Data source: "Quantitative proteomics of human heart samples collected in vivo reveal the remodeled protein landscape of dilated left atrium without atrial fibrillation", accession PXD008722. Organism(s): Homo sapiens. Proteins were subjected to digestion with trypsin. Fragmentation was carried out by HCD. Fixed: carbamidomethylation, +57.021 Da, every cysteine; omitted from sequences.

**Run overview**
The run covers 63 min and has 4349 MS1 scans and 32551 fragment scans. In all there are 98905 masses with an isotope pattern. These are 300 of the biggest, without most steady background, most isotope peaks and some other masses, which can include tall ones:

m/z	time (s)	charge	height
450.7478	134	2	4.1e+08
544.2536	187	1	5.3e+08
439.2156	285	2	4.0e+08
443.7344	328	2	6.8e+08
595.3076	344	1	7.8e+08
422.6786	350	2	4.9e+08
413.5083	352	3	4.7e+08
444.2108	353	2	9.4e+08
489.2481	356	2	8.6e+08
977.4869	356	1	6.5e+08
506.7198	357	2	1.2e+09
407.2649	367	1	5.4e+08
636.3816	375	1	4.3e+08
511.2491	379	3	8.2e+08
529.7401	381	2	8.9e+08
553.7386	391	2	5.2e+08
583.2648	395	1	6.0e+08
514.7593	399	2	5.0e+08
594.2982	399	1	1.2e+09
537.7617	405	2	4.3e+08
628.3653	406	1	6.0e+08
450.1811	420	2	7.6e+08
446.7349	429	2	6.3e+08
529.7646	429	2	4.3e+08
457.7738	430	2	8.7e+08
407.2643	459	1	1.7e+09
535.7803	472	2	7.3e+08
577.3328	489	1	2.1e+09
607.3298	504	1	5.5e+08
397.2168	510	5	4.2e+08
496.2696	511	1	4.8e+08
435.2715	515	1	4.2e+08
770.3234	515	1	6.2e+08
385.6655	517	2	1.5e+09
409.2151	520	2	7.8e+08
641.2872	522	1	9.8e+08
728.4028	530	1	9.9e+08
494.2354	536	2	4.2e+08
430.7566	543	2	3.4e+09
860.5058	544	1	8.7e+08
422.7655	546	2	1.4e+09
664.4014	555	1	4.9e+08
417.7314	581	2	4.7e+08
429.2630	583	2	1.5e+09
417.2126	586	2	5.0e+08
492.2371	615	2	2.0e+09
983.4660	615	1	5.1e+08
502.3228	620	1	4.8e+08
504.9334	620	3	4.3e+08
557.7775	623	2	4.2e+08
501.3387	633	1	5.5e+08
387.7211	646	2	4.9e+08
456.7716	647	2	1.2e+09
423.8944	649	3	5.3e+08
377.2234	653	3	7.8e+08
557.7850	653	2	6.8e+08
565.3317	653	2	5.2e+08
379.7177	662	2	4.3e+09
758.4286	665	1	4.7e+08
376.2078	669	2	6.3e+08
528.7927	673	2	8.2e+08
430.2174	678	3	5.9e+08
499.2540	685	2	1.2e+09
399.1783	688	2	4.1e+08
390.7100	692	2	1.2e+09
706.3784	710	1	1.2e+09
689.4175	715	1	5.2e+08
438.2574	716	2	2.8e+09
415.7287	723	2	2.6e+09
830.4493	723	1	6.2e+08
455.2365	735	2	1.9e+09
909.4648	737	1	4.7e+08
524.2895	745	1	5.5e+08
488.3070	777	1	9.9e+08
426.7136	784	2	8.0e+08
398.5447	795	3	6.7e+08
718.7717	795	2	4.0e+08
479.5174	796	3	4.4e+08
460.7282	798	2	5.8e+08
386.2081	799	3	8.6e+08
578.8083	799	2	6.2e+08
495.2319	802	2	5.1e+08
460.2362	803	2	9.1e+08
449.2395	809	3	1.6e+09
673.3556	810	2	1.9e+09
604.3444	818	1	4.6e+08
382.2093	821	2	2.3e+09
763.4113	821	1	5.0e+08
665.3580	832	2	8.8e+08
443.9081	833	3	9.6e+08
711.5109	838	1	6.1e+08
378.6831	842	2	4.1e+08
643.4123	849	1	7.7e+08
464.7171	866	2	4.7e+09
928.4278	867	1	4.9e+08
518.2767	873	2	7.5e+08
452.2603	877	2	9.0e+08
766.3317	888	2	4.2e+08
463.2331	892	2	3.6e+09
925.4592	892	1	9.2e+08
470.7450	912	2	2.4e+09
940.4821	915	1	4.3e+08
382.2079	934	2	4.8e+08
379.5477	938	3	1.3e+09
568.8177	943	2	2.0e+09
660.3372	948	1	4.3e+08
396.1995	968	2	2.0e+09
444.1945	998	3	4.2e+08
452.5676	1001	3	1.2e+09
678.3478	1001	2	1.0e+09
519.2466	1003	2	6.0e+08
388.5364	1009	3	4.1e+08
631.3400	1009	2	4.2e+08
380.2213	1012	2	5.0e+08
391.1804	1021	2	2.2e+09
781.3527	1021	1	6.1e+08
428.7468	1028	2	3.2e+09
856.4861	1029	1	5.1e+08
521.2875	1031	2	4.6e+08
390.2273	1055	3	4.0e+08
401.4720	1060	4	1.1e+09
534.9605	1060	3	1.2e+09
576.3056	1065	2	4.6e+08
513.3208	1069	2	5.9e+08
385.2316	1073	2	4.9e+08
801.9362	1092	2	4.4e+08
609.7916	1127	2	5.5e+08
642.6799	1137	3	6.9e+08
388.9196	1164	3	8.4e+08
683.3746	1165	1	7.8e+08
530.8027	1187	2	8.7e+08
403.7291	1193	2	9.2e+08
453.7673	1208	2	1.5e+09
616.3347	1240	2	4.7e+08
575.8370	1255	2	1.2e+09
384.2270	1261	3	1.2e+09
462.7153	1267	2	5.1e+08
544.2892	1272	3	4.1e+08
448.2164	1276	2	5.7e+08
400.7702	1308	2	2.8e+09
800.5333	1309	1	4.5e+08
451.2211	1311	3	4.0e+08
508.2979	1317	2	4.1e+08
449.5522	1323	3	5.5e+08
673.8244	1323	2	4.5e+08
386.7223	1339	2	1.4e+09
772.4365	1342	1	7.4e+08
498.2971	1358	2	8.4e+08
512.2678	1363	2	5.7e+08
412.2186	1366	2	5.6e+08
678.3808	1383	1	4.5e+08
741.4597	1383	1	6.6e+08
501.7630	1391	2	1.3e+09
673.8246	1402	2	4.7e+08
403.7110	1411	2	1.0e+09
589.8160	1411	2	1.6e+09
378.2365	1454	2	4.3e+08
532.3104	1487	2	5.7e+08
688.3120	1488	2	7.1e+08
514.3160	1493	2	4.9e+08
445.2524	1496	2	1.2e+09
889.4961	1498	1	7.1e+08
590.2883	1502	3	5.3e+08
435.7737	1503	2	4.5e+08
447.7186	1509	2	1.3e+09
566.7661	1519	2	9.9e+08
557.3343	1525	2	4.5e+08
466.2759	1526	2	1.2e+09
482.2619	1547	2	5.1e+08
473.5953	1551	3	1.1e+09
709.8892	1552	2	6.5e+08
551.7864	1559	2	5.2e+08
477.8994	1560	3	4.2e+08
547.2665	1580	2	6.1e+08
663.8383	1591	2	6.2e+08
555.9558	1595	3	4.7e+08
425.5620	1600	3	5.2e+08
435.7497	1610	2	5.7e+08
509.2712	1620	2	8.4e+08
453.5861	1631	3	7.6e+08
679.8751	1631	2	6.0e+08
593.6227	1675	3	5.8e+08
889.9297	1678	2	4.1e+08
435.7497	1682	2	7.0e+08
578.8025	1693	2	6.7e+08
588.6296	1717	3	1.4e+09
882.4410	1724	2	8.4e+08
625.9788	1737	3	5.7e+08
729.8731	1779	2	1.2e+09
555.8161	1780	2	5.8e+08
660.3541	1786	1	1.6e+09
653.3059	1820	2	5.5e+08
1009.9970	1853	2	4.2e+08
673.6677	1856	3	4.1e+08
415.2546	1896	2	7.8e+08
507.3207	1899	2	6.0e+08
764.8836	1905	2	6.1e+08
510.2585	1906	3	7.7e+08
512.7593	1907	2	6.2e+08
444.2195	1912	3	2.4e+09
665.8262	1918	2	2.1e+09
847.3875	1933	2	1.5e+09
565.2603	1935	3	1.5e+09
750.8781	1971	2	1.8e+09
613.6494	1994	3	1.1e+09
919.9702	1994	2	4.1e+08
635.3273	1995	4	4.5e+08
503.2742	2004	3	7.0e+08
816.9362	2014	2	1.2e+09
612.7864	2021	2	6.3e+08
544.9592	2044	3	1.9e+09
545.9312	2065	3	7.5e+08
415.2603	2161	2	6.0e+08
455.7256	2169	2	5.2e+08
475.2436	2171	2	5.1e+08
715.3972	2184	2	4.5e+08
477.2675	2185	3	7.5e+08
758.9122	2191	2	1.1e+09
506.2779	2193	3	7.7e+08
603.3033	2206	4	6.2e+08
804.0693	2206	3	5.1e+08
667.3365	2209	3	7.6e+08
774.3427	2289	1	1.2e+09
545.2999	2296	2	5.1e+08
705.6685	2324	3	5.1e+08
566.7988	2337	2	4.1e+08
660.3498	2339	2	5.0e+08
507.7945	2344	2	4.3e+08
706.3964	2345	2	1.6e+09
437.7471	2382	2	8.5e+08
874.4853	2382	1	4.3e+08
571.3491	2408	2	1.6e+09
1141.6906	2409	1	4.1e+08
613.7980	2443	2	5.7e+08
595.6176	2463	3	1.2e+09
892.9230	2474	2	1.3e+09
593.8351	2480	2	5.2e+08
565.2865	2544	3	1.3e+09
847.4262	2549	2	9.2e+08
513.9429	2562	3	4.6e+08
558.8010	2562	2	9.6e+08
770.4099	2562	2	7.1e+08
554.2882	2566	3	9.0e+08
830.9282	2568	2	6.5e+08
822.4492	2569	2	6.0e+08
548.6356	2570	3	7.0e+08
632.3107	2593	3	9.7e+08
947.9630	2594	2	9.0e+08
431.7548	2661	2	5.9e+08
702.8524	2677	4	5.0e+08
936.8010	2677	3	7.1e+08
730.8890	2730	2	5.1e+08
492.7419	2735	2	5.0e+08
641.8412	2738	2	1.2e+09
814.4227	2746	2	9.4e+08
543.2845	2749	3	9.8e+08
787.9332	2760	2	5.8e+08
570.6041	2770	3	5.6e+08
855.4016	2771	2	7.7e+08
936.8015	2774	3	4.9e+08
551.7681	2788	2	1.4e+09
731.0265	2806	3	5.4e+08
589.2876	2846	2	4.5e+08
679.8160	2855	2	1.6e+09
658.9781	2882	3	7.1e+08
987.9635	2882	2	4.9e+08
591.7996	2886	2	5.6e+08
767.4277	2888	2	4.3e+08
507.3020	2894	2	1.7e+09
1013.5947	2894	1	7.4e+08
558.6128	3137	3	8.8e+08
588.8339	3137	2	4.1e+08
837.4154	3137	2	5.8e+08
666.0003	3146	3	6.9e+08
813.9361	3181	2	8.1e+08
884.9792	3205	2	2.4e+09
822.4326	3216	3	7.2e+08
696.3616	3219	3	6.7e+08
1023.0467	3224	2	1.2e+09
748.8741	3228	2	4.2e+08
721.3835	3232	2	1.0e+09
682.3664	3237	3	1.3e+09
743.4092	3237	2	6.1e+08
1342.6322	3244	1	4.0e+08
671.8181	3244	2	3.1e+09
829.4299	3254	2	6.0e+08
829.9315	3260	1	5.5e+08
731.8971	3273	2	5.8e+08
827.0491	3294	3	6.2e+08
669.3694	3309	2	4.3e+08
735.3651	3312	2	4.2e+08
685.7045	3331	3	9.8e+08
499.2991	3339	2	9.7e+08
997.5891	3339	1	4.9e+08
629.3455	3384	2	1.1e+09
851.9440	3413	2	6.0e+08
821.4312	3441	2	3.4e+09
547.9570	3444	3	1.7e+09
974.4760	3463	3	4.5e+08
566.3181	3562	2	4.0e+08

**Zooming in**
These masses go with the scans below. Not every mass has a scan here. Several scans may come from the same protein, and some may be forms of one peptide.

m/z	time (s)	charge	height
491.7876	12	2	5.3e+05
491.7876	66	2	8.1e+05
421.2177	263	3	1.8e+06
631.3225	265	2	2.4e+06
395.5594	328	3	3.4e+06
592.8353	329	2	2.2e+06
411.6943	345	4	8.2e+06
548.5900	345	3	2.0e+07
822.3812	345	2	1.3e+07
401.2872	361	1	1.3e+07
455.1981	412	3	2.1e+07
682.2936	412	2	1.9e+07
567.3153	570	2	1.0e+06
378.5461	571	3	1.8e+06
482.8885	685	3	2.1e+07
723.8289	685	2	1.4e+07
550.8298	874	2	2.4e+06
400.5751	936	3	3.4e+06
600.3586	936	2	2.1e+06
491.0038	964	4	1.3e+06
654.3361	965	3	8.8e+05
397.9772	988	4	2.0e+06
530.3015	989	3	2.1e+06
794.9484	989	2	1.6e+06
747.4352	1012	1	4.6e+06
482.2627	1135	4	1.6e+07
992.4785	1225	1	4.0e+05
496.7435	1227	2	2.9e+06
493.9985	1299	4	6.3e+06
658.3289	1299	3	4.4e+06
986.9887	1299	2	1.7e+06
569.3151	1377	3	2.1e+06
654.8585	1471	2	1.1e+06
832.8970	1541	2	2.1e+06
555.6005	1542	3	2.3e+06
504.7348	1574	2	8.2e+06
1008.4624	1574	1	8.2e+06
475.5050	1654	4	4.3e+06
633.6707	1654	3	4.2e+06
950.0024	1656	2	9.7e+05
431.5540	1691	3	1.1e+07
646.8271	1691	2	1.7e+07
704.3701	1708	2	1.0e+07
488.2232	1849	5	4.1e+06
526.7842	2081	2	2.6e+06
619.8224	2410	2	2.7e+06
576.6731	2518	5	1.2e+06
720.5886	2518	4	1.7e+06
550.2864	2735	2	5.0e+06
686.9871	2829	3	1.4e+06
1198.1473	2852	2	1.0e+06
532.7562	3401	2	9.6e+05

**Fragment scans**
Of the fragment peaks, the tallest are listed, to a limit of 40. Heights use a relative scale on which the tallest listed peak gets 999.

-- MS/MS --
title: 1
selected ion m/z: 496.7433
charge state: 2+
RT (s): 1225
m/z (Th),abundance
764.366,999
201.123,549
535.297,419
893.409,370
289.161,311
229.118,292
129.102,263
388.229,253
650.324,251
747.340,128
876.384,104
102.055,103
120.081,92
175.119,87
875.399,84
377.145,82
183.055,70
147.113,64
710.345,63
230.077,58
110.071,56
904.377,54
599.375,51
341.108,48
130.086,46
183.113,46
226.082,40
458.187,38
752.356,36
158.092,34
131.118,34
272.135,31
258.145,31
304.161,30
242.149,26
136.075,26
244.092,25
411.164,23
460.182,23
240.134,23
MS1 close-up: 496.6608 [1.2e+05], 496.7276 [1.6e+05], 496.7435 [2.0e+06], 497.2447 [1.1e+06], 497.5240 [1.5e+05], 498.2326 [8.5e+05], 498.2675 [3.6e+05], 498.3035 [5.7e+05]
What each peak is:
  175.119 y1
  289.161 y3
  388.229 y4
  535.297 y5
  650.324 y6
  764.366 y7
  893.409 y8
  229.118 b2
  458.187 b4
  158.092 y1-17
  272.135 y3-17
  747.340 y7-17
  875.399 y8-18
  876.384 y8-17
  201.123 a2
  226.082 internal-EN-18
  230.077 internal-ND
  244.092 internal-EN
  377.145 internal-NDF
  102.055 immonium E
  120.081 immonium F
Matches:
1. VENDFVGGR: very strong, 99%

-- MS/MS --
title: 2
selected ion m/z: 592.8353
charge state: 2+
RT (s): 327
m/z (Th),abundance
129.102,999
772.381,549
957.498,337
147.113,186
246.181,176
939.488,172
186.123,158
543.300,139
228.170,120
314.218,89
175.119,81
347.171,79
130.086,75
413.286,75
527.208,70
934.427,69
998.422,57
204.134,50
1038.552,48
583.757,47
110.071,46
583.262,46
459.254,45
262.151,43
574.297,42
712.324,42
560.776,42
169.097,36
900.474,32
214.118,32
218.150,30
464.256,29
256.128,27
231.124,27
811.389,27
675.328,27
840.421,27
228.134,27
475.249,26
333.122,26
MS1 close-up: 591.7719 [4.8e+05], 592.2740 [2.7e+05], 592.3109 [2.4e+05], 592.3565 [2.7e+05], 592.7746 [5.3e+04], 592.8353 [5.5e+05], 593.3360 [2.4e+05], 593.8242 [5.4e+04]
What each peak is:
  147.113 y1
  246.181 y2
  475.249 y4
  675.328 y6
  772.381 y7
  900.474 y8
  957.498 y9
  543.300 y10^2+
  228.170 b2
  413.286 b4
  939.488 b9
  1038.552 b10
  129.102 y1-18
  130.086 y1-17
  169.097 internal-PA
  186.123 internal-KG
  314.218 internal-KGK
  527.208 internal-PAEND
Matches:
1. VKGKPAENDVK: very strong, 99%

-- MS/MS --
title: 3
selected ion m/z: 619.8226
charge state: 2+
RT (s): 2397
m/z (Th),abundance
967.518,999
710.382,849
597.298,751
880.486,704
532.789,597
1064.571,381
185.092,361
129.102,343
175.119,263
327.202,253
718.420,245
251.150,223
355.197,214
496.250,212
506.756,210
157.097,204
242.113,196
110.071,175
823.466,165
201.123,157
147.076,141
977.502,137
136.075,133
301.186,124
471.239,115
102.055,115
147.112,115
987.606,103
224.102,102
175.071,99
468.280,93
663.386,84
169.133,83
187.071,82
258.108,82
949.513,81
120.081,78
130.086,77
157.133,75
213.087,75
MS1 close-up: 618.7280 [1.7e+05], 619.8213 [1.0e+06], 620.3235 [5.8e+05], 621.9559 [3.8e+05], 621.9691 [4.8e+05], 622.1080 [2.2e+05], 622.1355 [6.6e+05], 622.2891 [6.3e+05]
What each peak is:
  175.119 y1
  496.250 y4
  597.298 y5
  710.382 y6
  823.466 y7
  880.486 y8
  967.518 y9
  1064.571 y10
  532.789 y10^2+
  175.071 b2
  949.513 y9-18
  147.076 a2
  157.097 internal-SP-28
  185.092 internal-SP
  224.102 internal-PSG-18
  242.113 internal-PSG
  355.197 internal-PSGL
  468.280 internal-PSGLL
  120.081 immonium F
Matches:
1. SSPSGLLTSSFR: very strong, 99%

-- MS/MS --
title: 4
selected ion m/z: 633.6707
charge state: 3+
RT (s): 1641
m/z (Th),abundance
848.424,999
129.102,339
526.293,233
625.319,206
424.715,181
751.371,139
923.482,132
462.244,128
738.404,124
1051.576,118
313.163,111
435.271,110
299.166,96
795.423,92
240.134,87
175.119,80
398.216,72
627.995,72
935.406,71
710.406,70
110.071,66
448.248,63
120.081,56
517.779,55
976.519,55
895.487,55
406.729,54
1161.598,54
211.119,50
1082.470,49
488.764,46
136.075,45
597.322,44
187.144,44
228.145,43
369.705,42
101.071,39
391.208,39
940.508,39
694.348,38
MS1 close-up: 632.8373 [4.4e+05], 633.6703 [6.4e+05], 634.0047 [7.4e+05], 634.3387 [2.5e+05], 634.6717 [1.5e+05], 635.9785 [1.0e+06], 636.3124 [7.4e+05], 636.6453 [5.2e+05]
What each peak is:
  175.119 y1
  435.271 y3
  694.348 y6
  751.371 y7
  848.424 y8
  424.715 y8^2+
  976.519 y9
  488.764 y9^2+
  1161.598 y11
  228.145 b2
  391.208 b3
  625.319 b5
  313.163 b5^2+
  738.404 b6
  369.705 b6^2+
  795.423 b7
  398.216 b7^2+
  923.482 b8
  462.244 b8^2+
  1051.576 b9
  526.293 b9^2+
  211.119 b2-17
  517.779 b9-17^2+
  597.322 a5
  710.406 a6
  895.487 a8
  627.995 prec-17^3+
  101.071 immonium Q
  110.071 immonium H
  120.081 immonium F
  136.075 immonium Y
Matches:
1. ARYPHLGQKPGGSDFLR: very strong, 99%

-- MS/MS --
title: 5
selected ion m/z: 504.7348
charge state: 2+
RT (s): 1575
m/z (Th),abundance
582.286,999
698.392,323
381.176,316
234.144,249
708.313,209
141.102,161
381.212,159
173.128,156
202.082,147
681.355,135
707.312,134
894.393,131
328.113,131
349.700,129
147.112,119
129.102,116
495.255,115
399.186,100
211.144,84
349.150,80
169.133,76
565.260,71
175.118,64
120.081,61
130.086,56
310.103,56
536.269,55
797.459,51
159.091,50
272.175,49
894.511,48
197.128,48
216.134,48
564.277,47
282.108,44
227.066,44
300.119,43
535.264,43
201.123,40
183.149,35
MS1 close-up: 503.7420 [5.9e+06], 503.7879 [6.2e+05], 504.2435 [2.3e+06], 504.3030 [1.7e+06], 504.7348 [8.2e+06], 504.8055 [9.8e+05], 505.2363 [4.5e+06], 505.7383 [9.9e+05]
What each peak is:
  147.112 y1
  234.144 y2
  381.212 y3
  495.255 y4
  582.286 y5
  681.355 y6
  227.066 b2
  328.113 b3
  129.102 y1-18
  130.086 y1-17
  216.134 y2-18
  564.277 y5-18
  565.260 y5-17
  310.103 b3-18
  300.119 a3
  173.128 internal-TV-28
  201.123 internal-TV
  202.082 internal-SN
  349.150 internal-SNF
  120.081 immonium F
Matches:
1. (-17.03)-QDTVSNFSK: very strong, 99%

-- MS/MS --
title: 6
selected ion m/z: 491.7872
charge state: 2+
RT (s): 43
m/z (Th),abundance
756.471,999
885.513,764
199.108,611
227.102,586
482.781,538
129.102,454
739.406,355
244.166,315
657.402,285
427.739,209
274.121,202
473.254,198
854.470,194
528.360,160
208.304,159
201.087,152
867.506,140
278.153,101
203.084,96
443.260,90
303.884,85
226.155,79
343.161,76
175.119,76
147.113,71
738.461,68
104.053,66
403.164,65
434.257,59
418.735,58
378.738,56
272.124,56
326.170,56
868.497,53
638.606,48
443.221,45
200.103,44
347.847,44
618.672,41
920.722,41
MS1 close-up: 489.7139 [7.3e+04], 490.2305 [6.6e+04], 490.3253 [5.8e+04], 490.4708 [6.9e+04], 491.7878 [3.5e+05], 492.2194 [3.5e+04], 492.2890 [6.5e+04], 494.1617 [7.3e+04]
What each peak is:
  147.113 y1
  244.166 y2
  528.360 y4
  657.402 y5
  756.471 y6
  378.738 y6^2+
  885.513 y7
  443.260 y7^2+
  227.102 b2
  326.170 b3
  739.406 b6
  418.735 b7^2+
  129.102 y1-18
  226.155 y2-18
  738.461 y6-18
  867.506 y7-18
  434.257 y7-18^2+
  199.108 a2
  482.781 prec-18^2+
Matches:
1. PEVERKPK: very strong, 99%

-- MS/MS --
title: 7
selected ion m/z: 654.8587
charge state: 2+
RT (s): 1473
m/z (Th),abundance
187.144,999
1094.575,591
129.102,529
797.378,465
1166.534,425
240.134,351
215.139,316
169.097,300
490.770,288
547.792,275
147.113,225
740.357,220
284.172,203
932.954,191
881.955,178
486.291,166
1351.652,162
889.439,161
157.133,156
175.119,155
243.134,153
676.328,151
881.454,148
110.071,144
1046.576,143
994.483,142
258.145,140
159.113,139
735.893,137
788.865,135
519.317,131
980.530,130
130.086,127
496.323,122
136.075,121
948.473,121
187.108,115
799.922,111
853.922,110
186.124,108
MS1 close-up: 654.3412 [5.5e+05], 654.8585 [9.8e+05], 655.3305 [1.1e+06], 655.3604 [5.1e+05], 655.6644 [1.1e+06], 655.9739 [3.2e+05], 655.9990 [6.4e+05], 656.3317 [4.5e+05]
What each peak is:
  147.113 y1
  284.172 y2
  496.323 y4
  980.530 y8
  490.770 y8^2+
  1094.575 y10
  547.792 y10^2+
  215.139 b2
  129.102 y1-18
  130.086 y1-17
  187.144 a2
  110.071 immonium H
Matches:
1. TIGGPCQVIVHK: strong, 90%
Likely also present: VSAINGAGKGDSCEVTGTIK [z=3] - b2 187.108, b3 258.145, y5 519.317, y9 994.483, y11 1166.534, y13 1351.652

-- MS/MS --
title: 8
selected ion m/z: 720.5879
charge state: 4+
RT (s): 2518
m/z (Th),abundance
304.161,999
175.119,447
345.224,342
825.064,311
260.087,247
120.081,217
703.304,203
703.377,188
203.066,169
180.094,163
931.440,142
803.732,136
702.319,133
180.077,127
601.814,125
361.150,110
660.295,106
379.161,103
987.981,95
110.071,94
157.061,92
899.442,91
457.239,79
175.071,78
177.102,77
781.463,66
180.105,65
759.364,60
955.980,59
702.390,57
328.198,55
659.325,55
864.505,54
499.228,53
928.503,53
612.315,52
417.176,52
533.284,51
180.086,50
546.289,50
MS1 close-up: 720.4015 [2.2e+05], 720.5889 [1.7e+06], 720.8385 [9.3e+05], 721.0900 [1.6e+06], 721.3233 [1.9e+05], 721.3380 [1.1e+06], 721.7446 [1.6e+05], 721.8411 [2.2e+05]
What each peak is:
  175.119 y1
  781.463 y7
  928.503 y8
  533.284 y9^2+
  601.814 y10^2+
  659.325 y11^2+
  931.440 y16^2+
  987.981 y17^2+
  825.064 y21^3+
  203.066 b2
  260.087 b3
  864.505 y8-64
  899.442 y16-64^2+
  955.980 y17-64^2+
  175.071 a2
  417.176 internal-DGFP
  499.228 internal-PTYH
  612.315 internal-PTYHL
  110.071 immonium H
  120.081 immonium F
Matches:
1. SDGFPTYHLACVVDDHHM(+15.99)GISHVLR: strong, 90%

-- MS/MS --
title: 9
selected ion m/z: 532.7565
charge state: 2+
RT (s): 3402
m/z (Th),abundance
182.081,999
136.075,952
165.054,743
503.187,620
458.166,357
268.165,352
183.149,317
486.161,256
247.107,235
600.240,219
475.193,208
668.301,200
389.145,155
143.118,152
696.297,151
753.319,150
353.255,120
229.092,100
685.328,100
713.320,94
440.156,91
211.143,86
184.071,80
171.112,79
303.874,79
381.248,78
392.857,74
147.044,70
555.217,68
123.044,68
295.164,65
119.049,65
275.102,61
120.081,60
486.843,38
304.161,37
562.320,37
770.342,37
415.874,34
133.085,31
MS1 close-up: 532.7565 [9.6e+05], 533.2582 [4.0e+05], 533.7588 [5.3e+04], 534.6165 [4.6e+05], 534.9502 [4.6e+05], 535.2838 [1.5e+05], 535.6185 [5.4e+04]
What each peak is: none made
Matches: unknown

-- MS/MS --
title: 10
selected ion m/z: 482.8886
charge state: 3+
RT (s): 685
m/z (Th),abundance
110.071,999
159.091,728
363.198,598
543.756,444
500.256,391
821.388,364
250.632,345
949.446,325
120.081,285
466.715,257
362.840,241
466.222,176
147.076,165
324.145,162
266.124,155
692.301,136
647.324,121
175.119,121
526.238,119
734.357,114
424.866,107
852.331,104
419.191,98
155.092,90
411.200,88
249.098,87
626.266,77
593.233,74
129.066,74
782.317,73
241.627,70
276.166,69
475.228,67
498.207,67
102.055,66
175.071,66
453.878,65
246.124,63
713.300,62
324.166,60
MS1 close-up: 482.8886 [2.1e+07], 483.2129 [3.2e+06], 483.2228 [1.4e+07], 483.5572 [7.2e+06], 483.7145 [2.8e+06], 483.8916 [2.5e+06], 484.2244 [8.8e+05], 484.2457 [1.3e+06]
What each peak is:
  175.119 y1
  276.166 y2
  363.198 y3
  500.256 y4
  250.632 y4^2+
  647.324 y5
  324.166 y5^2+
  734.357 y6
  821.388 y7
  411.200 y7^2+
  949.446 y8
  475.228 y8^2+
  543.756 y9^2+
  362.840 y9^3+
  424.866 y10^3+
  453.878 y11^3+
  175.071 b2
  498.207 b4
  626.266 b5
  713.300 b6
  241.627 y4-18^2+
  466.222 y8-18^2+
  466.715 y8-17^2+
  782.317 b7-18
  147.076 a2
  266.124 internal-HQ
  324.145 internal-WH
  110.071 immonium H
  120.081 immonium F
  159.091 immonium W
Matches:
1. SSWHQSSFHSTR: very strong, 99%

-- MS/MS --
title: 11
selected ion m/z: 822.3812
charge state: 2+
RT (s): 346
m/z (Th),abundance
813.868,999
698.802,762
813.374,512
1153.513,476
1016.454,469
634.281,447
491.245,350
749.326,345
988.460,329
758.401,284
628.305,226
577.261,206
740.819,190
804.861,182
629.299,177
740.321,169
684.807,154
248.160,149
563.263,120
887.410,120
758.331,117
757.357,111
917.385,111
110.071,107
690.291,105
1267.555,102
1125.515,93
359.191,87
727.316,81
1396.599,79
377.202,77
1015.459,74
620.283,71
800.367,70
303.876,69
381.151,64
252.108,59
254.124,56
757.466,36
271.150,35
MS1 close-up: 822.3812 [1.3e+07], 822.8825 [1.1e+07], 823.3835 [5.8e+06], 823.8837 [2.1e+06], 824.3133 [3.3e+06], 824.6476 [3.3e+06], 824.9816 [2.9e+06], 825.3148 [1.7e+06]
What each peak is:
  248.160 y2
  377.202 y3
  491.245 y4
  628.305 y5
  887.410 y7
  1015.459 y8
  271.150 b2
  629.299 b5
  757.357 b6
  917.385 b7
  1016.454 b8
  1153.513 b9
  577.261 b9^2+
  1267.555 b10
  634.281 b10^2+
  1396.599 b11
  698.802 b11^2+
  749.326 b12^2+
  359.191 y3-18
  254.124 b2-17
  690.291 b11-17^2+
  740.819 b12-17^2+
  988.460 a8
  1125.515 a9
  813.374 prec-18^2+
  813.868 prec-17^2+
  252.108 internal-HN
  381.151 internal-HNE
  110.071 immonium H
Matches:
1. NRTQEQCVHNETK: very strong, 99%

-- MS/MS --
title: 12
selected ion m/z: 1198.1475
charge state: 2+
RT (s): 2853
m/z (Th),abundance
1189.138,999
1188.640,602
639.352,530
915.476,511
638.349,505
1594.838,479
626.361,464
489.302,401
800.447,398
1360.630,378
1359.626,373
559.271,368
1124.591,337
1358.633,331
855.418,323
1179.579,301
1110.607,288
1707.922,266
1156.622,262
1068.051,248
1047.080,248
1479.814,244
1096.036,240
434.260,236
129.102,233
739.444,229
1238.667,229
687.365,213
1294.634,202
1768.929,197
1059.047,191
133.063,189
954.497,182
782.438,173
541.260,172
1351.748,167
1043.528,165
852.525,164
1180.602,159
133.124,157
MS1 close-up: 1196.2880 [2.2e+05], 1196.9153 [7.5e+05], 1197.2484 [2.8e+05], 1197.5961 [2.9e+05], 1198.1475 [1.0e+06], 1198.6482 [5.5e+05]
What each peak is:
  489.302 y4
  626.361 y5
  739.444 y6
  852.525 y7
  1110.607 y9
  1238.667 y10
  1351.748 y11
  1479.814 y12
  1594.838 y13
  1707.922 y14
  1047.080 y17^2+
  559.271 b5
  687.365 b6
  800.447 b7
  915.476 b8
  1043.528 b9
  1156.622 b10
  1768.929 b15
  1068.051 b18^2+
  1124.591 b19^2+
  129.102 y1-18
  541.260 b5-18
  782.438 b7-18
  1059.047 b18-18^2+
  1188.640 prec-18^2+
  1189.138 prec-17^2+
Matches:
1. VSDKEKIDQLQEELLHTQLK as its M+1 isotope: very strong, 99%

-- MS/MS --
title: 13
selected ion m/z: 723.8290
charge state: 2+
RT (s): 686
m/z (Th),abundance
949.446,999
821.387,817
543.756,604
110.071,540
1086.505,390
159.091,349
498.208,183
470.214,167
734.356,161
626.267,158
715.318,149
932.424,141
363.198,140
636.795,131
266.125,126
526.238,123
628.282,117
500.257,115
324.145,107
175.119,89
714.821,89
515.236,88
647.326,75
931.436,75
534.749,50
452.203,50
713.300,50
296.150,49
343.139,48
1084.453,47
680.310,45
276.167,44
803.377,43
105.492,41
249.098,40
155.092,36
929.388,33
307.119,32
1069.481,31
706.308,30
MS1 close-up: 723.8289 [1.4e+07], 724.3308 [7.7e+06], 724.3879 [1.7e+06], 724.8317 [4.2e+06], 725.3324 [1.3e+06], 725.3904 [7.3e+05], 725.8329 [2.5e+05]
The same neutral mass as scan 10, at another charge and at about the same time. Shared peaks include that scan's y2, y3, y4, y5, y6, y7, y8 and y9^2+.
What each peak is:
  175.119 y1
  276.167 y2
  363.198 y3
  500.257 y4
  647.326 y5
  734.356 y6
  821.387 y7
  949.446 y8
  1086.505 y9
  543.756 y9^2+
  636.795 y10^2+
  680.310 y11^2+
  498.208 b4
  626.267 b5
  713.300 b6
  1084.453 b9
  803.377 y7-18
  931.436 y8-18
  932.424 y8-17
  1069.481 y9-17
  534.749 y9-18^2+
  628.282 y10-17^2+
  343.139 b3-18
  929.388 b8-18
  470.214 a4
  714.821 prec-18^2+
  715.318 prec-17^2+
  266.125 internal-HQ
  296.150 internal-WH-28
  324.145 internal-WH
  452.203 internal-WHQ
  110.071 immonium H
  159.091 immonium W
Matches:
1. SSWHQSSFHSTR: very strong, 99%

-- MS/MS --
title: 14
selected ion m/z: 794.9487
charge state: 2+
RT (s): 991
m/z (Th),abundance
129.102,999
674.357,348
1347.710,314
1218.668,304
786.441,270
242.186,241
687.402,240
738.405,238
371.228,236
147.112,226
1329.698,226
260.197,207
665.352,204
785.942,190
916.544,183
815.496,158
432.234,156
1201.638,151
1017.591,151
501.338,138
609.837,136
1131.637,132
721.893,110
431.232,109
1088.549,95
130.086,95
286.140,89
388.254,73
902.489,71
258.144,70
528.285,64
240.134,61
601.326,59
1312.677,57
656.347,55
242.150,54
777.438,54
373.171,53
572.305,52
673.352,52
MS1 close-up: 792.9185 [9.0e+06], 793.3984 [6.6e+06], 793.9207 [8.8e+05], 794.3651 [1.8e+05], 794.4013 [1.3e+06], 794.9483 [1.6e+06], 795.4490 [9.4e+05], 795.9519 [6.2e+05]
What each peak is:
  147.112 y1
  260.197 y2
  388.254 y3
  501.338 y4
  687.402 y6
  815.496 y7
  916.544 y8
  1017.591 y9
  1131.637 y10
  1218.668 y11
  609.837 y11^2+
  1347.710 y12
  674.357 y12^2+
  738.405 y13^2+
  242.186 b2
  371.228 b3
  572.305 b5
  673.352 b6
  902.489 b8
  1088.549 b10
  1201.638 b11
  601.326 b11^2+
  1329.698 b12
  665.352 b12^2+
  721.893 b13^2+
  129.102 y1-18
  130.086 y1-17
  1312.677 b12-17
  656.347 b12-18^2+
  785.942 prec-18^2+
  786.441 prec-17^2+
  240.134 internal-KE-18
  242.150 internal-LQ
  258.144 internal-KE
Matches:
1. LKESNTTKGELQLK: very strong, 99%

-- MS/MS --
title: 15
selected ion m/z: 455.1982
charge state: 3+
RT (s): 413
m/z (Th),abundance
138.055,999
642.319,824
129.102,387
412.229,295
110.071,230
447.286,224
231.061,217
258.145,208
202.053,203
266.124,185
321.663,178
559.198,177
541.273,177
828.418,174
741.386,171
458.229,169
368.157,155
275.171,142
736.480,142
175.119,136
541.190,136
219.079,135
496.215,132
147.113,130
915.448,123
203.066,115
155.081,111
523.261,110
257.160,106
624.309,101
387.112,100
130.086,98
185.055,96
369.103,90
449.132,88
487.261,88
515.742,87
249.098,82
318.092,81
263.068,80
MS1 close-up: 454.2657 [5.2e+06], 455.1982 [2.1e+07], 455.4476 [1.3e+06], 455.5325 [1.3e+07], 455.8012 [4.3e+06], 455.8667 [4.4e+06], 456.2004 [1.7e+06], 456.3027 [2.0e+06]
What each peak is:
  147.113 y1
  275.171 y2
  412.229 y3
  541.273 y4
  642.319 y5
  321.663 y5^2+
  741.386 y6
  828.418 y7
  915.448 y8
  458.229 y8^2+
  515.742 y9^2+
  219.079 b2
  449.132 b4
  129.102 y1-18
  130.086 y1-17
  257.160 y2-18
  258.145 y2-17
  523.261 y4-18
  624.309 y5-18
  155.081 b2-64
  559.198 b6-64
  185.055 internal-DS-18
  203.066 internal-DS
  231.061 internal-DD
  263.068 internal-M(+15.99)D
  266.124 internal-HQ
  318.092 internal-DDS
  368.157 internal-TEH
  496.215 internal-TEHQ
  110.071 immonium H
Matches:
1. AM(+15.99)DDSSVTEHQK: very strong, 99%

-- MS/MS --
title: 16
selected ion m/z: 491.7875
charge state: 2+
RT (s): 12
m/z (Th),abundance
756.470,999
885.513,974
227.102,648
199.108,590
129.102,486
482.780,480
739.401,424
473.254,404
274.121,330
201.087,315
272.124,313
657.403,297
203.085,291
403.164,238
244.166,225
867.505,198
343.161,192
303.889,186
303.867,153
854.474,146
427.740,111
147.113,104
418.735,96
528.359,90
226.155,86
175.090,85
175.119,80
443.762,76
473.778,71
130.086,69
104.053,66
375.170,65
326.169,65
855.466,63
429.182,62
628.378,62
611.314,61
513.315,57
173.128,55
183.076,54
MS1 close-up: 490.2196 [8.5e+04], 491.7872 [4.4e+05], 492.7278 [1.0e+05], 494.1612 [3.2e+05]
The same precursor as scan 6. Shared peaks include that scan's b6, b7^2+, y1, y2, y4, y5, y6 and y7.
What each peak is:
  147.113 y1
  244.166 y2
  528.359 y4
  657.403 y5
  756.470 y6
  885.513 y7
  227.102 b2
  326.169 b3
  611.314 b5
  739.401 b6
  418.735 b7^2+
  129.102 y1-18
  130.086 y1-17
  226.155 y2-18
  867.505 y7-18
  199.108 a2
  482.780 prec-18^2+
  513.315 internal-VERK
Matches:
1. PEVERKPK: very strong, 99%

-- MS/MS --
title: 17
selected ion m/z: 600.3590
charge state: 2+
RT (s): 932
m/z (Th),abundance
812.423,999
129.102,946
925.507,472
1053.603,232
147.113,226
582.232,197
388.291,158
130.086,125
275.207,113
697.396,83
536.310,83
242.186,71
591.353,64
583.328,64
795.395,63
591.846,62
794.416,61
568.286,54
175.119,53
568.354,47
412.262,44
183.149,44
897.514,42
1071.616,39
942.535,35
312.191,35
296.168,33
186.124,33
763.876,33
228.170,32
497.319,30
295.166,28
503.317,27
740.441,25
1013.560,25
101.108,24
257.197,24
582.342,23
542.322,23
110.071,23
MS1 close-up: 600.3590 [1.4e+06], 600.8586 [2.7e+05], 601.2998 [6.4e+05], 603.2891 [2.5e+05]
What each peak is:
  147.113 y1
  275.207 y2
  388.291 y3
  503.317 y4
  497.319 b4
  568.354 b5
  697.396 b6
  812.423 b7
  925.507 b8
  1053.603 b9
  129.102 y1-18
  130.086 y1-17
  257.197 y2-18
  794.416 b7-18
  795.395 b7-17
  897.514 a8
  591.353 prec-18^2+
  591.846 prec-17^2+
  242.186 internal-LK
  101.108 immonium K
Matches:
1. RVQLAEDLKK: very strong, 99%

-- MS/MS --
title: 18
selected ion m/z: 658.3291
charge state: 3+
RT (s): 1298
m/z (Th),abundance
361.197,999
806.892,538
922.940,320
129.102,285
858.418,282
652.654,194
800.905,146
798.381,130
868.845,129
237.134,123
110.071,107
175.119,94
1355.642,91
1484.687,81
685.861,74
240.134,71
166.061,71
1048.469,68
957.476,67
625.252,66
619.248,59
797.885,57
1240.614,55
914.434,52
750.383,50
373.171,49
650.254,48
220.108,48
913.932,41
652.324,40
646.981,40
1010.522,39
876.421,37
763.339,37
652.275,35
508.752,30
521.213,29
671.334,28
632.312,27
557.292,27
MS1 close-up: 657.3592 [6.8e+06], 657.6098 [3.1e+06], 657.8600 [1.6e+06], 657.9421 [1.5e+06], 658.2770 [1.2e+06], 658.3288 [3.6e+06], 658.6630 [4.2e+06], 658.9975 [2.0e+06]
What each peak is:
  175.119 y1
  361.197 y2
  632.312 y5
  957.476 y8
  557.292 y9^2+
  685.861 y11^2+
  750.383 y12^2+
  800.905 y13^2+
  858.418 y14^2+
  922.940 y15^2+
  373.171 b3
  508.752 b8^2+
  671.334 b11^2+
  806.892 b14^2+
  913.932 y15-18^2+
  914.434 y15-17^2+
  240.134 b2-18
  797.885 b14-18^2+
  798.381 b14-17^2+
  652.324 prec-18^3+
  652.654 prec-17^3+
Matches:
1. KEDTEKERPVEVGDWR: very strong, 99%

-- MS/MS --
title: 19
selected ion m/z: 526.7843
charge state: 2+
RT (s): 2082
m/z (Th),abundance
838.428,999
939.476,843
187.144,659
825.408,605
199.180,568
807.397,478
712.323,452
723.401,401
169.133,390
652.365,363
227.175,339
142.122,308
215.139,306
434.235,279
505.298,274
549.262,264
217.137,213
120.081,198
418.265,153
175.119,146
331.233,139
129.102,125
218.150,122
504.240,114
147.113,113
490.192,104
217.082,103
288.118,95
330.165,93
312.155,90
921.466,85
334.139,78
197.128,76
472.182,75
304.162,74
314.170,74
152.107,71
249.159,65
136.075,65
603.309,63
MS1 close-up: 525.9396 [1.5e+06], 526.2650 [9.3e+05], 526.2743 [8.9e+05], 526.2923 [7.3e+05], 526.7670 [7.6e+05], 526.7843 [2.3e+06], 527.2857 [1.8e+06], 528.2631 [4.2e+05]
What each peak is:
  147.113 y1
  218.150 y2
  331.233 y3
  418.265 y4
  505.298 y5
  652.365 y6
  723.401 y7
  838.428 y8
  939.476 y9
  215.139 b2
  330.165 b3
  129.102 y1-18
  921.466 y9-18
  197.128 b2-18
  312.155 b3-18
  187.144 a2
  217.082 internal-TD
  288.118 internal-TDA
  334.139 internal-DAF
  120.081 immonium F
Matches:
1. ITDAFSSLAK: very strong, 99%

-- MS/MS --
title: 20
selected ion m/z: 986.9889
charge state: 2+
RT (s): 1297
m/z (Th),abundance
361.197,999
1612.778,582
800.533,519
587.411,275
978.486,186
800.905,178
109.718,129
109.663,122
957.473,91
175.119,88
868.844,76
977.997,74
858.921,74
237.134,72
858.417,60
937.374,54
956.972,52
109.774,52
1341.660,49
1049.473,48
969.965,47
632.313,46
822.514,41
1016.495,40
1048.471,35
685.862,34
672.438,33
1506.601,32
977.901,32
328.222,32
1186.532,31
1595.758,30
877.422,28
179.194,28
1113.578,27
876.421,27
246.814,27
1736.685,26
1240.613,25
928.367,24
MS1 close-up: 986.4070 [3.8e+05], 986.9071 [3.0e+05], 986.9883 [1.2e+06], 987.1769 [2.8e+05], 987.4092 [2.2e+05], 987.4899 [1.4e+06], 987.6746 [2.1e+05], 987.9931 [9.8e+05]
Same neutral mass as scan 18, in a different charge state and at about the same time. Shared peaks include scan 18's y1, y2, y5, y8, y11^2+, y13^2+ and y14^2+.
What each peak is:
  175.119 y1
  361.197 y2
  632.313 y5
  957.473 y8
  1113.578 y9
  685.862 y11^2+
  800.905 y13^2+
  858.417 y14^2+
  1016.495 b8
  1341.660 b11
  1612.778 b14
  1595.758 b14-17
  858.921 y14^2+ isotope
Matches:
1. KEDTEKERPVEVGDWR: very strong, 99%

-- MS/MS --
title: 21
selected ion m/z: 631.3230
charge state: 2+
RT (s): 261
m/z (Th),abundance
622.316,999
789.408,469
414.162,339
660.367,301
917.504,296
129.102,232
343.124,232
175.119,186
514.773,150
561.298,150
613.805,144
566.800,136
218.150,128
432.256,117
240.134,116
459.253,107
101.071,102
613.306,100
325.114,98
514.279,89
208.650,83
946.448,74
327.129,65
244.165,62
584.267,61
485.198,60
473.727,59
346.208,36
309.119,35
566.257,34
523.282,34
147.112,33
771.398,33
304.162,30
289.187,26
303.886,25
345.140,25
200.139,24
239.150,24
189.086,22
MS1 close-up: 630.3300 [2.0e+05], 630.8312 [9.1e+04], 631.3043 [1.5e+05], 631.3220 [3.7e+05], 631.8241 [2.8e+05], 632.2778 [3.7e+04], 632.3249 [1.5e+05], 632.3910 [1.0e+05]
What each peak is:
  175.119 y1
  304.162 y2
  432.256 y3
  561.298 y4
  660.367 y5
  789.408 y6
  917.504 y7
  459.253 y7^2+
  523.282 y8^2+
  566.800 y9^2+
  345.140 b3
  771.398 y6-18
  514.279 y8-18^2+
  514.773 y8-17^2+
  327.129 b3-18
  584.267 b5-18
  189.086 a2
  622.316 prec-18^2+
  101.071 immonium Q
Matches:
1. ESQKEVEKER: very strong, 99%

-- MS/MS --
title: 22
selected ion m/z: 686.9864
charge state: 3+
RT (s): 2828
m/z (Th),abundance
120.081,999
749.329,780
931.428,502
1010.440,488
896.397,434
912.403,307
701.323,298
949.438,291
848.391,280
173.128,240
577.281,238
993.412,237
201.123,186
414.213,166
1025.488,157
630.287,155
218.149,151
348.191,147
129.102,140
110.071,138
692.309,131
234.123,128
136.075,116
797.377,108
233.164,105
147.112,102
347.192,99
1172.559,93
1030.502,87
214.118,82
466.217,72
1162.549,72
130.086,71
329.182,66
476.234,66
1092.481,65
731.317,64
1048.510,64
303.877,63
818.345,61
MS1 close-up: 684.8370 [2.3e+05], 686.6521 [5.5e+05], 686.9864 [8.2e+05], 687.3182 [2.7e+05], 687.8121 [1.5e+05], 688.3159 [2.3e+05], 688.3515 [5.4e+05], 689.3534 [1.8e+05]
What each peak is: none made
Matches: unidentified

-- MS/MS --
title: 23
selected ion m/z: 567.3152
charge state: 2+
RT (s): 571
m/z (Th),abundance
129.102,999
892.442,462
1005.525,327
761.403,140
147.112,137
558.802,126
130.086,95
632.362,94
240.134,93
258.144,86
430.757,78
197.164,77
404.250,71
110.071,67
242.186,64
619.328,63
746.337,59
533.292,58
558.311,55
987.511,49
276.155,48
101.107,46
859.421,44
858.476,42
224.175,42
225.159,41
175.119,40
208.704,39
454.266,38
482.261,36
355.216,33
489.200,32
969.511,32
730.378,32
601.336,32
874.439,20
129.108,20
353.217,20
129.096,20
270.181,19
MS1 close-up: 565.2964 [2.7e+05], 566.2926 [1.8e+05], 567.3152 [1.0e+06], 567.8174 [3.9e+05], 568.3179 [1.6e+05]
What each peak is:
  147.112 y1
  276.155 y2
  404.250 y3
  533.292 y4
  632.362 y5
  761.403 y6
  892.442 y7
  1005.525 y8
  242.186 b2
  601.336 b5
  730.378 b6
  858.476 b7
  987.511 b8
  129.102 y1-18
  130.086 y1-17
  258.144 y2-18
  874.439 y7-18
  224.175 b2-18
  225.159 b2-17
  355.216 b3-18
  969.511 b8-18
  101.107 a1
  558.311 prec-18^2+
  558.802 prec-17^2+
  489.200 internal-MEVE
Matches:
1. KLMEVEKEK: very strong, 99%

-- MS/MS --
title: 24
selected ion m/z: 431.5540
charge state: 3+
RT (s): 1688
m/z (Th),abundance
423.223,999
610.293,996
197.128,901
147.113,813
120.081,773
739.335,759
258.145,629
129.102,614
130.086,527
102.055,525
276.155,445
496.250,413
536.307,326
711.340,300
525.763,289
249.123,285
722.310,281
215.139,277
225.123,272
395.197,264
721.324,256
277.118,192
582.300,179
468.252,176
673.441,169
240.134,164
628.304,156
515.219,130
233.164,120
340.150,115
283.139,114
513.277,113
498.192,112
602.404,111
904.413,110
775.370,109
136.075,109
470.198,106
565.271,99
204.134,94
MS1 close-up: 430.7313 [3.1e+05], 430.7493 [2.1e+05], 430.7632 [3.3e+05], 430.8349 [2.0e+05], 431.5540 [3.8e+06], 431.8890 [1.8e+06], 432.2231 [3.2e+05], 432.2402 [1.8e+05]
What each peak is:
  147.113 y1
  276.155 y2
  423.223 y3
  536.307 y4
  468.252 y7^2+
  525.763 y8^2+
  582.300 y9^2+
  628.304 b5
  129.102 y1-18
  130.086 y1-17
  258.145 y2-18
  225.123 b2-18
  340.150 b3-18
  496.250 b4-18
  249.123 b4-17^2+
  610.293 b5-18
  739.335 b6-18
  102.055 a1
  215.139 a2
  277.118 internal-FE
  513.277 internal-RNEL
  515.219 internal-DRNE
  120.081 immonium F
Matches:
1. ELDRNELFEK: very strong, 99%

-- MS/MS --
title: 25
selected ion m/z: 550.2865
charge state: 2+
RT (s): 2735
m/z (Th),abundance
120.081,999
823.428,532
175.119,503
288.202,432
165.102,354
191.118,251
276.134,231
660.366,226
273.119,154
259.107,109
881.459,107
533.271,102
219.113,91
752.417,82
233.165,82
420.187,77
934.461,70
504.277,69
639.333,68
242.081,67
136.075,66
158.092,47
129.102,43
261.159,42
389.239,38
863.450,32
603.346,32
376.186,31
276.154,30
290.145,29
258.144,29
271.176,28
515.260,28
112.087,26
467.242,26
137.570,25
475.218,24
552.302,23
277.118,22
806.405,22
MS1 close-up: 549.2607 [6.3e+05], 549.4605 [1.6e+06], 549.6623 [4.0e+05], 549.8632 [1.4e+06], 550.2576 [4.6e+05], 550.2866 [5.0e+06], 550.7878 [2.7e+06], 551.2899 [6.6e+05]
What each peak is:
  276.154 y2
  389.239 y3
  552.302 y4
  639.333 y5
  752.417 y6
  881.459 y7
  219.113 b2
  129.102 y1-18
  258.144 y2-18
  863.450 y7-18
  806.405 b7-18
  191.118 a2
  120.081 immonium F
  136.075 immonium Y
Matches:
1. AFELSYLEK: very strong, 99%

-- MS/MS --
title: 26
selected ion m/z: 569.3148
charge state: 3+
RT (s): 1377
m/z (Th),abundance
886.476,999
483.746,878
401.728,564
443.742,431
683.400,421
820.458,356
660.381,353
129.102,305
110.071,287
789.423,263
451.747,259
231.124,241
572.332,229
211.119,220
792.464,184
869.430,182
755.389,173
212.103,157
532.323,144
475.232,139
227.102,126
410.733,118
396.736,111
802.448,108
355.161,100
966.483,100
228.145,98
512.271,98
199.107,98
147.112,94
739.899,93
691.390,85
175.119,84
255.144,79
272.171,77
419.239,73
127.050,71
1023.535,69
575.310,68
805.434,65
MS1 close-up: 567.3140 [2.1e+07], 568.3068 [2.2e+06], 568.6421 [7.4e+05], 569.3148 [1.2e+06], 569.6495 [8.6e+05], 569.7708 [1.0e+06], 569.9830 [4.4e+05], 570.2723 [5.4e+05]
What each peak is:
  175.119 y1
  272.171 y2
  419.239 y3
  532.323 y4
  660.381 y5
  789.423 y6
  886.476 y7
  443.742 y7^2+
  1023.535 y8
  512.271 y8^2+
  739.899 y12^2+
  228.145 b2
  683.400 b6
  820.458 b7
  410.733 b7^2+
  255.144 y2-17
  211.119 b2-17
  802.448 b7-18
  401.728 b7-18^2+
  792.464 a7
  199.107 internal-PE-28
  227.102 internal-PE
  355.161 internal-PEQ
  110.071 immonium H
Matches:
1. ARPVMKHPEQIFPR: very strong, 99%

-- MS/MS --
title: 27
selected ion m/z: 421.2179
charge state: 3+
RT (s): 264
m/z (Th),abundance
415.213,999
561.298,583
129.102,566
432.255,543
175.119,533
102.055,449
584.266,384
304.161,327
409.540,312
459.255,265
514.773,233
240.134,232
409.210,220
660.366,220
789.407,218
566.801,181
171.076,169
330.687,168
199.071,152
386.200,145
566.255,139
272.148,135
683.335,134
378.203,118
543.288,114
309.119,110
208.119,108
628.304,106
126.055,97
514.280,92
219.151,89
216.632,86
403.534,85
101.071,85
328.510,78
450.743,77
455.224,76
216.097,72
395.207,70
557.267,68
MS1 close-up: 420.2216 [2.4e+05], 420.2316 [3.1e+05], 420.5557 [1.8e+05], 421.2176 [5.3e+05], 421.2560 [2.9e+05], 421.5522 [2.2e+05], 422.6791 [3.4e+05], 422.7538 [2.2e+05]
The same neutral mass as scan 21, in a different charge state and at about the same time. Shared peaks include scan 21's y1, y2, y3, y4, y5, y6, y7^2+ and y9^2+.
What each peak is:
  175.119 y1
  304.161 y2
  432.255 y3
  216.632 y3^2+
  561.298 y4
  660.366 y5
  330.687 y5^2+
  789.407 y6
  395.207 y6^2+
  459.255 y7^2+
  566.801 y9^2+
  378.203 y9^3+
  208.119 y3-17^2+
  543.288 y4-18
  272.148 y4-18^2+
  386.200 y6-18^2+
  450.743 y7-17^2+
  514.280 y8-18^2+
  514.773 y8-17^2+
  199.071 b2-18
  455.224 b4-18
  584.266 b5-18
  683.335 b6-18
  102.055 a1
  415.213 prec-18^3+
  216.097 internal-SQ
  101.071 immonium Q
Matches:
1. ESQKEVEKER: very strong, 99%

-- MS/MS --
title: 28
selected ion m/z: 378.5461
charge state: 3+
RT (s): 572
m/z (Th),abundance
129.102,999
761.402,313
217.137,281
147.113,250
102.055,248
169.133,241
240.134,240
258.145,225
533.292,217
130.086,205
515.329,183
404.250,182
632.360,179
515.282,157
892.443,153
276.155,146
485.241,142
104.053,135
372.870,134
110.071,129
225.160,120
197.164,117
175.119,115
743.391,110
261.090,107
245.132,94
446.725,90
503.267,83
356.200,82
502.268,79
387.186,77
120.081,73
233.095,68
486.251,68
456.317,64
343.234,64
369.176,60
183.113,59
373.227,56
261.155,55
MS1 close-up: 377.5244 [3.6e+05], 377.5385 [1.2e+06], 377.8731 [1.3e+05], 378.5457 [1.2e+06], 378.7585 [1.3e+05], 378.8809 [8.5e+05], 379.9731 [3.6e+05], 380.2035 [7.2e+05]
The same neutral mass as scan 23, at another charge and at about the same time. Recurring here: scan 23's y1, y2, y3, y4, y5, y6 and y7.
What each peak is:
  147.113 y1
  276.155 y2
  404.250 y3
  533.292 y4
  632.360 y5
  761.402 y6
  892.443 y7
  446.725 y7^2+
  503.267 y8^2+
  373.227 b3
  502.268 b4
  129.102 y1-18
  130.086 y1-17
  258.145 y2-18
  515.282 y4-18
  743.391 y6-18
  225.160 b2-17
  356.200 b3-17
  485.241 b4-17
  372.870 prec-17^3+
  217.137 internal-LM-28
  233.095 internal-ME-28
  245.132 internal-LM
  261.090 internal-ME
  369.176 internal-EKE-18
  387.186 internal-EKE
  486.251 internal-EVEK
  102.055 immonium E
  104.053 immonium M
Matches:
1. KLMEVEKEK: very strong, 99%

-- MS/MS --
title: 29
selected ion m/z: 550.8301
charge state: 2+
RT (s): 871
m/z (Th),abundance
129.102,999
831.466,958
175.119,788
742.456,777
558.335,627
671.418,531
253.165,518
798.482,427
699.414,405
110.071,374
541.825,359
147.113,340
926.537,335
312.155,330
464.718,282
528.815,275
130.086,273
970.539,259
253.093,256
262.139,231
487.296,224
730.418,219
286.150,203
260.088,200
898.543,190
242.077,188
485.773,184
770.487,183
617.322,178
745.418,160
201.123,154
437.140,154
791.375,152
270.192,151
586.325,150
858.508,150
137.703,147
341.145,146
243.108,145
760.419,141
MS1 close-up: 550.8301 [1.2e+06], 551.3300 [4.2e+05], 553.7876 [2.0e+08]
What each peak is:
  175.119 y1
  730.418 y7
  831.466 y8
  270.192 b2
  586.325 b6
  699.414 b7
  798.482 b8
  926.537 b9
  286.150 y2-17
  970.539 y9-17
  485.773 y9-17^2+
  253.165 b2-17
  558.335 a6
  671.418 a7
  770.487 a8
  898.543 a9
  541.825 prec-18^2+
Matches:
1. IRTGSALVQR: very strong, 99%

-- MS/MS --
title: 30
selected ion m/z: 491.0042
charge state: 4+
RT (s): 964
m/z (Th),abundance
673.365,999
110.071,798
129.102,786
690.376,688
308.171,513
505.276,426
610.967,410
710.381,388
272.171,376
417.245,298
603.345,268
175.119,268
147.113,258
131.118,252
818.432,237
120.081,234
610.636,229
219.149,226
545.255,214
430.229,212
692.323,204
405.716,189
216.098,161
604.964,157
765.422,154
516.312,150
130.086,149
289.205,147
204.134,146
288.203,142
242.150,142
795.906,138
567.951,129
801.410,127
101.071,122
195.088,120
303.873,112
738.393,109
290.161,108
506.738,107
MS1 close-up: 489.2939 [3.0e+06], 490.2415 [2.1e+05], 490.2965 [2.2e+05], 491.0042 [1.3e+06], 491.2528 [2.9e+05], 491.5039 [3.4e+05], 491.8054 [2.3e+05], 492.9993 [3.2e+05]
What each peak is:
  175.119 y1
  417.245 y3
  516.312 y4
  603.345 y5
  690.376 y6
  818.432 y7
  738.393 y13^2+
  795.906 y14^2+
  242.150 b2
  801.410 y7-17
  101.071 immonium Q
Matches:
1. LQEDTDKANKQSSVLER: very strong, 99%

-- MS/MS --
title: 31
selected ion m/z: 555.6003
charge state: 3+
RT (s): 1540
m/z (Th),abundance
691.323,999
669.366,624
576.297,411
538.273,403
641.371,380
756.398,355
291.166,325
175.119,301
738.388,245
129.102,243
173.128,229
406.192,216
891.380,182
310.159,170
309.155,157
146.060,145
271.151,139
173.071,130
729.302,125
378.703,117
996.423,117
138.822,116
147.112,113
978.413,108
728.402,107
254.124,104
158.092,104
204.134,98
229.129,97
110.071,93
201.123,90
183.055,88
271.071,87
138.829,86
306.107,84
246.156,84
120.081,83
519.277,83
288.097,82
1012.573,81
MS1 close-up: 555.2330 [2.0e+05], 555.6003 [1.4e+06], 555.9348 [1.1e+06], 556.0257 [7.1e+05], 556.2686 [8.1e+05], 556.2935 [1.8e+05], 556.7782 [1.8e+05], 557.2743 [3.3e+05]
What each peak is:
  147.112 y1
  204.134 y2
  291.166 y3
  406.192 y4
  519.277 y5
  576.297 y6
  691.323 y7
  996.423 y9
  271.151 b2
  669.366 b6
  756.398 b7
  378.703 b7^2+
  129.102 y1-18
  891.380 y8-18
  978.413 y9-18
  254.124 b2-17
  538.273 b5-18
  738.388 b7-18
  641.371 a6
  728.402 a7
  173.128 internal-SI-28
  201.123 internal-SI
  288.097 internal-SW(+31.99)-18
  306.107 internal-SW(+31.99)
Matches:
1. NRPTSISW(+31.99)DGLDSGK: strong, 90%

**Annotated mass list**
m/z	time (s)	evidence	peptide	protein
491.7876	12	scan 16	PEVERKPK	TNNI1
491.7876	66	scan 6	PEVERKPK	TNNI1
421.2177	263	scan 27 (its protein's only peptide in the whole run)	ESQKEVEKER	CCDC127 (rests on one peptide)
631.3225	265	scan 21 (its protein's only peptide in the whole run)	ESQKEVEKER	CCDC127 (rests on one peptide)
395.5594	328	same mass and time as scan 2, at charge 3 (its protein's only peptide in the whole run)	VKGKPAENDVK	UBLCP1 (rests on one peptide)
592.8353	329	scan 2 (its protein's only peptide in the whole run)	VKGKPAENDVK	UBLCP1 (rests on one peptide)
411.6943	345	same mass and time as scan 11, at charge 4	NRTQEQCVHNETK	OPA1
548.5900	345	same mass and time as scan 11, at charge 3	NRTQEQCVHNETK	OPA1
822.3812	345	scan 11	NRTQEQCVHNETK	OPA1
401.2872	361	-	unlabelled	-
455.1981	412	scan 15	AM(+15.99)DDSSVTEHQK	CRAT
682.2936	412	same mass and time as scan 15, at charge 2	AM(+15.99)DDSSVTEHQK	CRAT
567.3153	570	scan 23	KLMEVEKEK	TPR
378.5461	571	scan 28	KLMEVEKEK	TPR
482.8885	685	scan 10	SSWHQSSFHSTR	PKP2
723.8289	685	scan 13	SSWHQSSFHSTR	PKP2
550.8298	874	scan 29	IRTGSALVQR	PML
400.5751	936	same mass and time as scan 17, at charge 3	RVQLAEDLKK	OPA1
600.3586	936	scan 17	RVQLAEDLKK	OPA1
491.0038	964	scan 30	LQEDTDKANKQSSVLER	TPR
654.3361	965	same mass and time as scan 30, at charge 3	LQEDTDKANKQSSVLER	TPR
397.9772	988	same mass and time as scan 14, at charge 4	LKESNTTKGELQLK	TPR
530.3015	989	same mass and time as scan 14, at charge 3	LKESNTTKGELQLK	TPR
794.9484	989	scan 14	LKESNTTKGELQLK	TPR
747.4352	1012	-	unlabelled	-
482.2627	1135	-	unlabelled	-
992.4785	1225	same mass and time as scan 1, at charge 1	VENDFVGGR	PKP2
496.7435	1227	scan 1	VENDFVGGR	PKP2
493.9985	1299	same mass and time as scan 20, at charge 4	KEDTEKERPVEVGDWR	TNNI1
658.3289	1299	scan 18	KEDTEKERPVEVGDWR	TNNI1
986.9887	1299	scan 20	KEDTEKERPVEVGDWR	TNNI1
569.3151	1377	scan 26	ARPVMKHPEQIFPR	MRPS9
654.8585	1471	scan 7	TIGGPCQVIVHK	GPCPD1
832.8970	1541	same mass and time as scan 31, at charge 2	NRPTSISW(+31.99)DGLDSGK	PEBP1
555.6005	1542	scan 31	NRPTSISW(+31.99)DGLDSGK	PEBP1
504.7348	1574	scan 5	(-17.03)-QDTVSNFSK	CRAT
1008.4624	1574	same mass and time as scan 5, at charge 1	(-17.03)-QDTVSNFSK	CRAT
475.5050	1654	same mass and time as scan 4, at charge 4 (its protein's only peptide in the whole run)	ARYPHLGQKPGGSDFLR	ARPP19 (rests on one peptide)
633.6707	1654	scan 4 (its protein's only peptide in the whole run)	ARYPHLGQKPGGSDFLR	ARPP19 (rests on one peptide)
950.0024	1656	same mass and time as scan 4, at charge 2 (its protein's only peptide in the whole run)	ARYPHLGQKPGGSDFLR	ARPP19 (rests on one peptide)
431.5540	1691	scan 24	ELDRNELFEK	OPA1
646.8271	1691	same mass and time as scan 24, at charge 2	ELDRNELFEK	OPA1
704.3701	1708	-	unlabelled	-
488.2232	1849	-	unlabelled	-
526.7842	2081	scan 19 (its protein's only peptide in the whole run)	ITDAFSSLAK	VPS33B (rests on one peptide)
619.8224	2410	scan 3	SSPSGLLTSSFR	FHOD3
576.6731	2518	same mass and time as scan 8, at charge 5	SDGFPTYHLACVVDDHHM(+15.99)GISHVLR	EARS2
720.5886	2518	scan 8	SDGFPTYHLACVVDDHHM(+15.99)GISHVLR	EARS2
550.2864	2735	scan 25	AFELSYLEK	FHOD3
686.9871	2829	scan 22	unlabelled	-
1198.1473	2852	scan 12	VSDKEKIDQLQEELLHTQLK as its M+1 isotope	OPA1
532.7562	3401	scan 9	unlabelled	-

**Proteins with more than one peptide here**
- Scans 1, 10 and 13: 2 peptides of Plakophilin-2 (PKP2, Q99959). These scans cover residues 93-101 and 288-299 of its 881 residues.
- Scans 3 and 25: 2 peptides of FH1/FH2 domain-containing protein 3 (FHOD3, Q2V2M9). These scans cover residues 438-449 and 1104-1112 of its 1422 residues.
- Scans 5 and 15: 2 peptides of Carnitine O-acetyltransferase (CRAT, P43155). These scans cover residues 187-195 and 481-492 of its 626 residues.
- Scans 6, 16, 18 and 20: 2 peptides of Troponin I, slow skeletal muscle (TNNI1, P19237). These scans cover residues 2-9 and 147-162 of its 187 residues.
- Scans 11, 12, 17 and 24: 4 peptides of Dynamin-like GTPase OPA1, mitochondrial (OPA1, O60313). These scans cover residues 209-228, 587-596, 780-792 and 932-941 of its 960 residues.
- Scans 14, 23, 28 and 30: 3 peptides of Nucleoprotein TPR (TPR, P12270). These scans cover residues 152-165, 468-484 and 1007-1015 of its 2363 residues.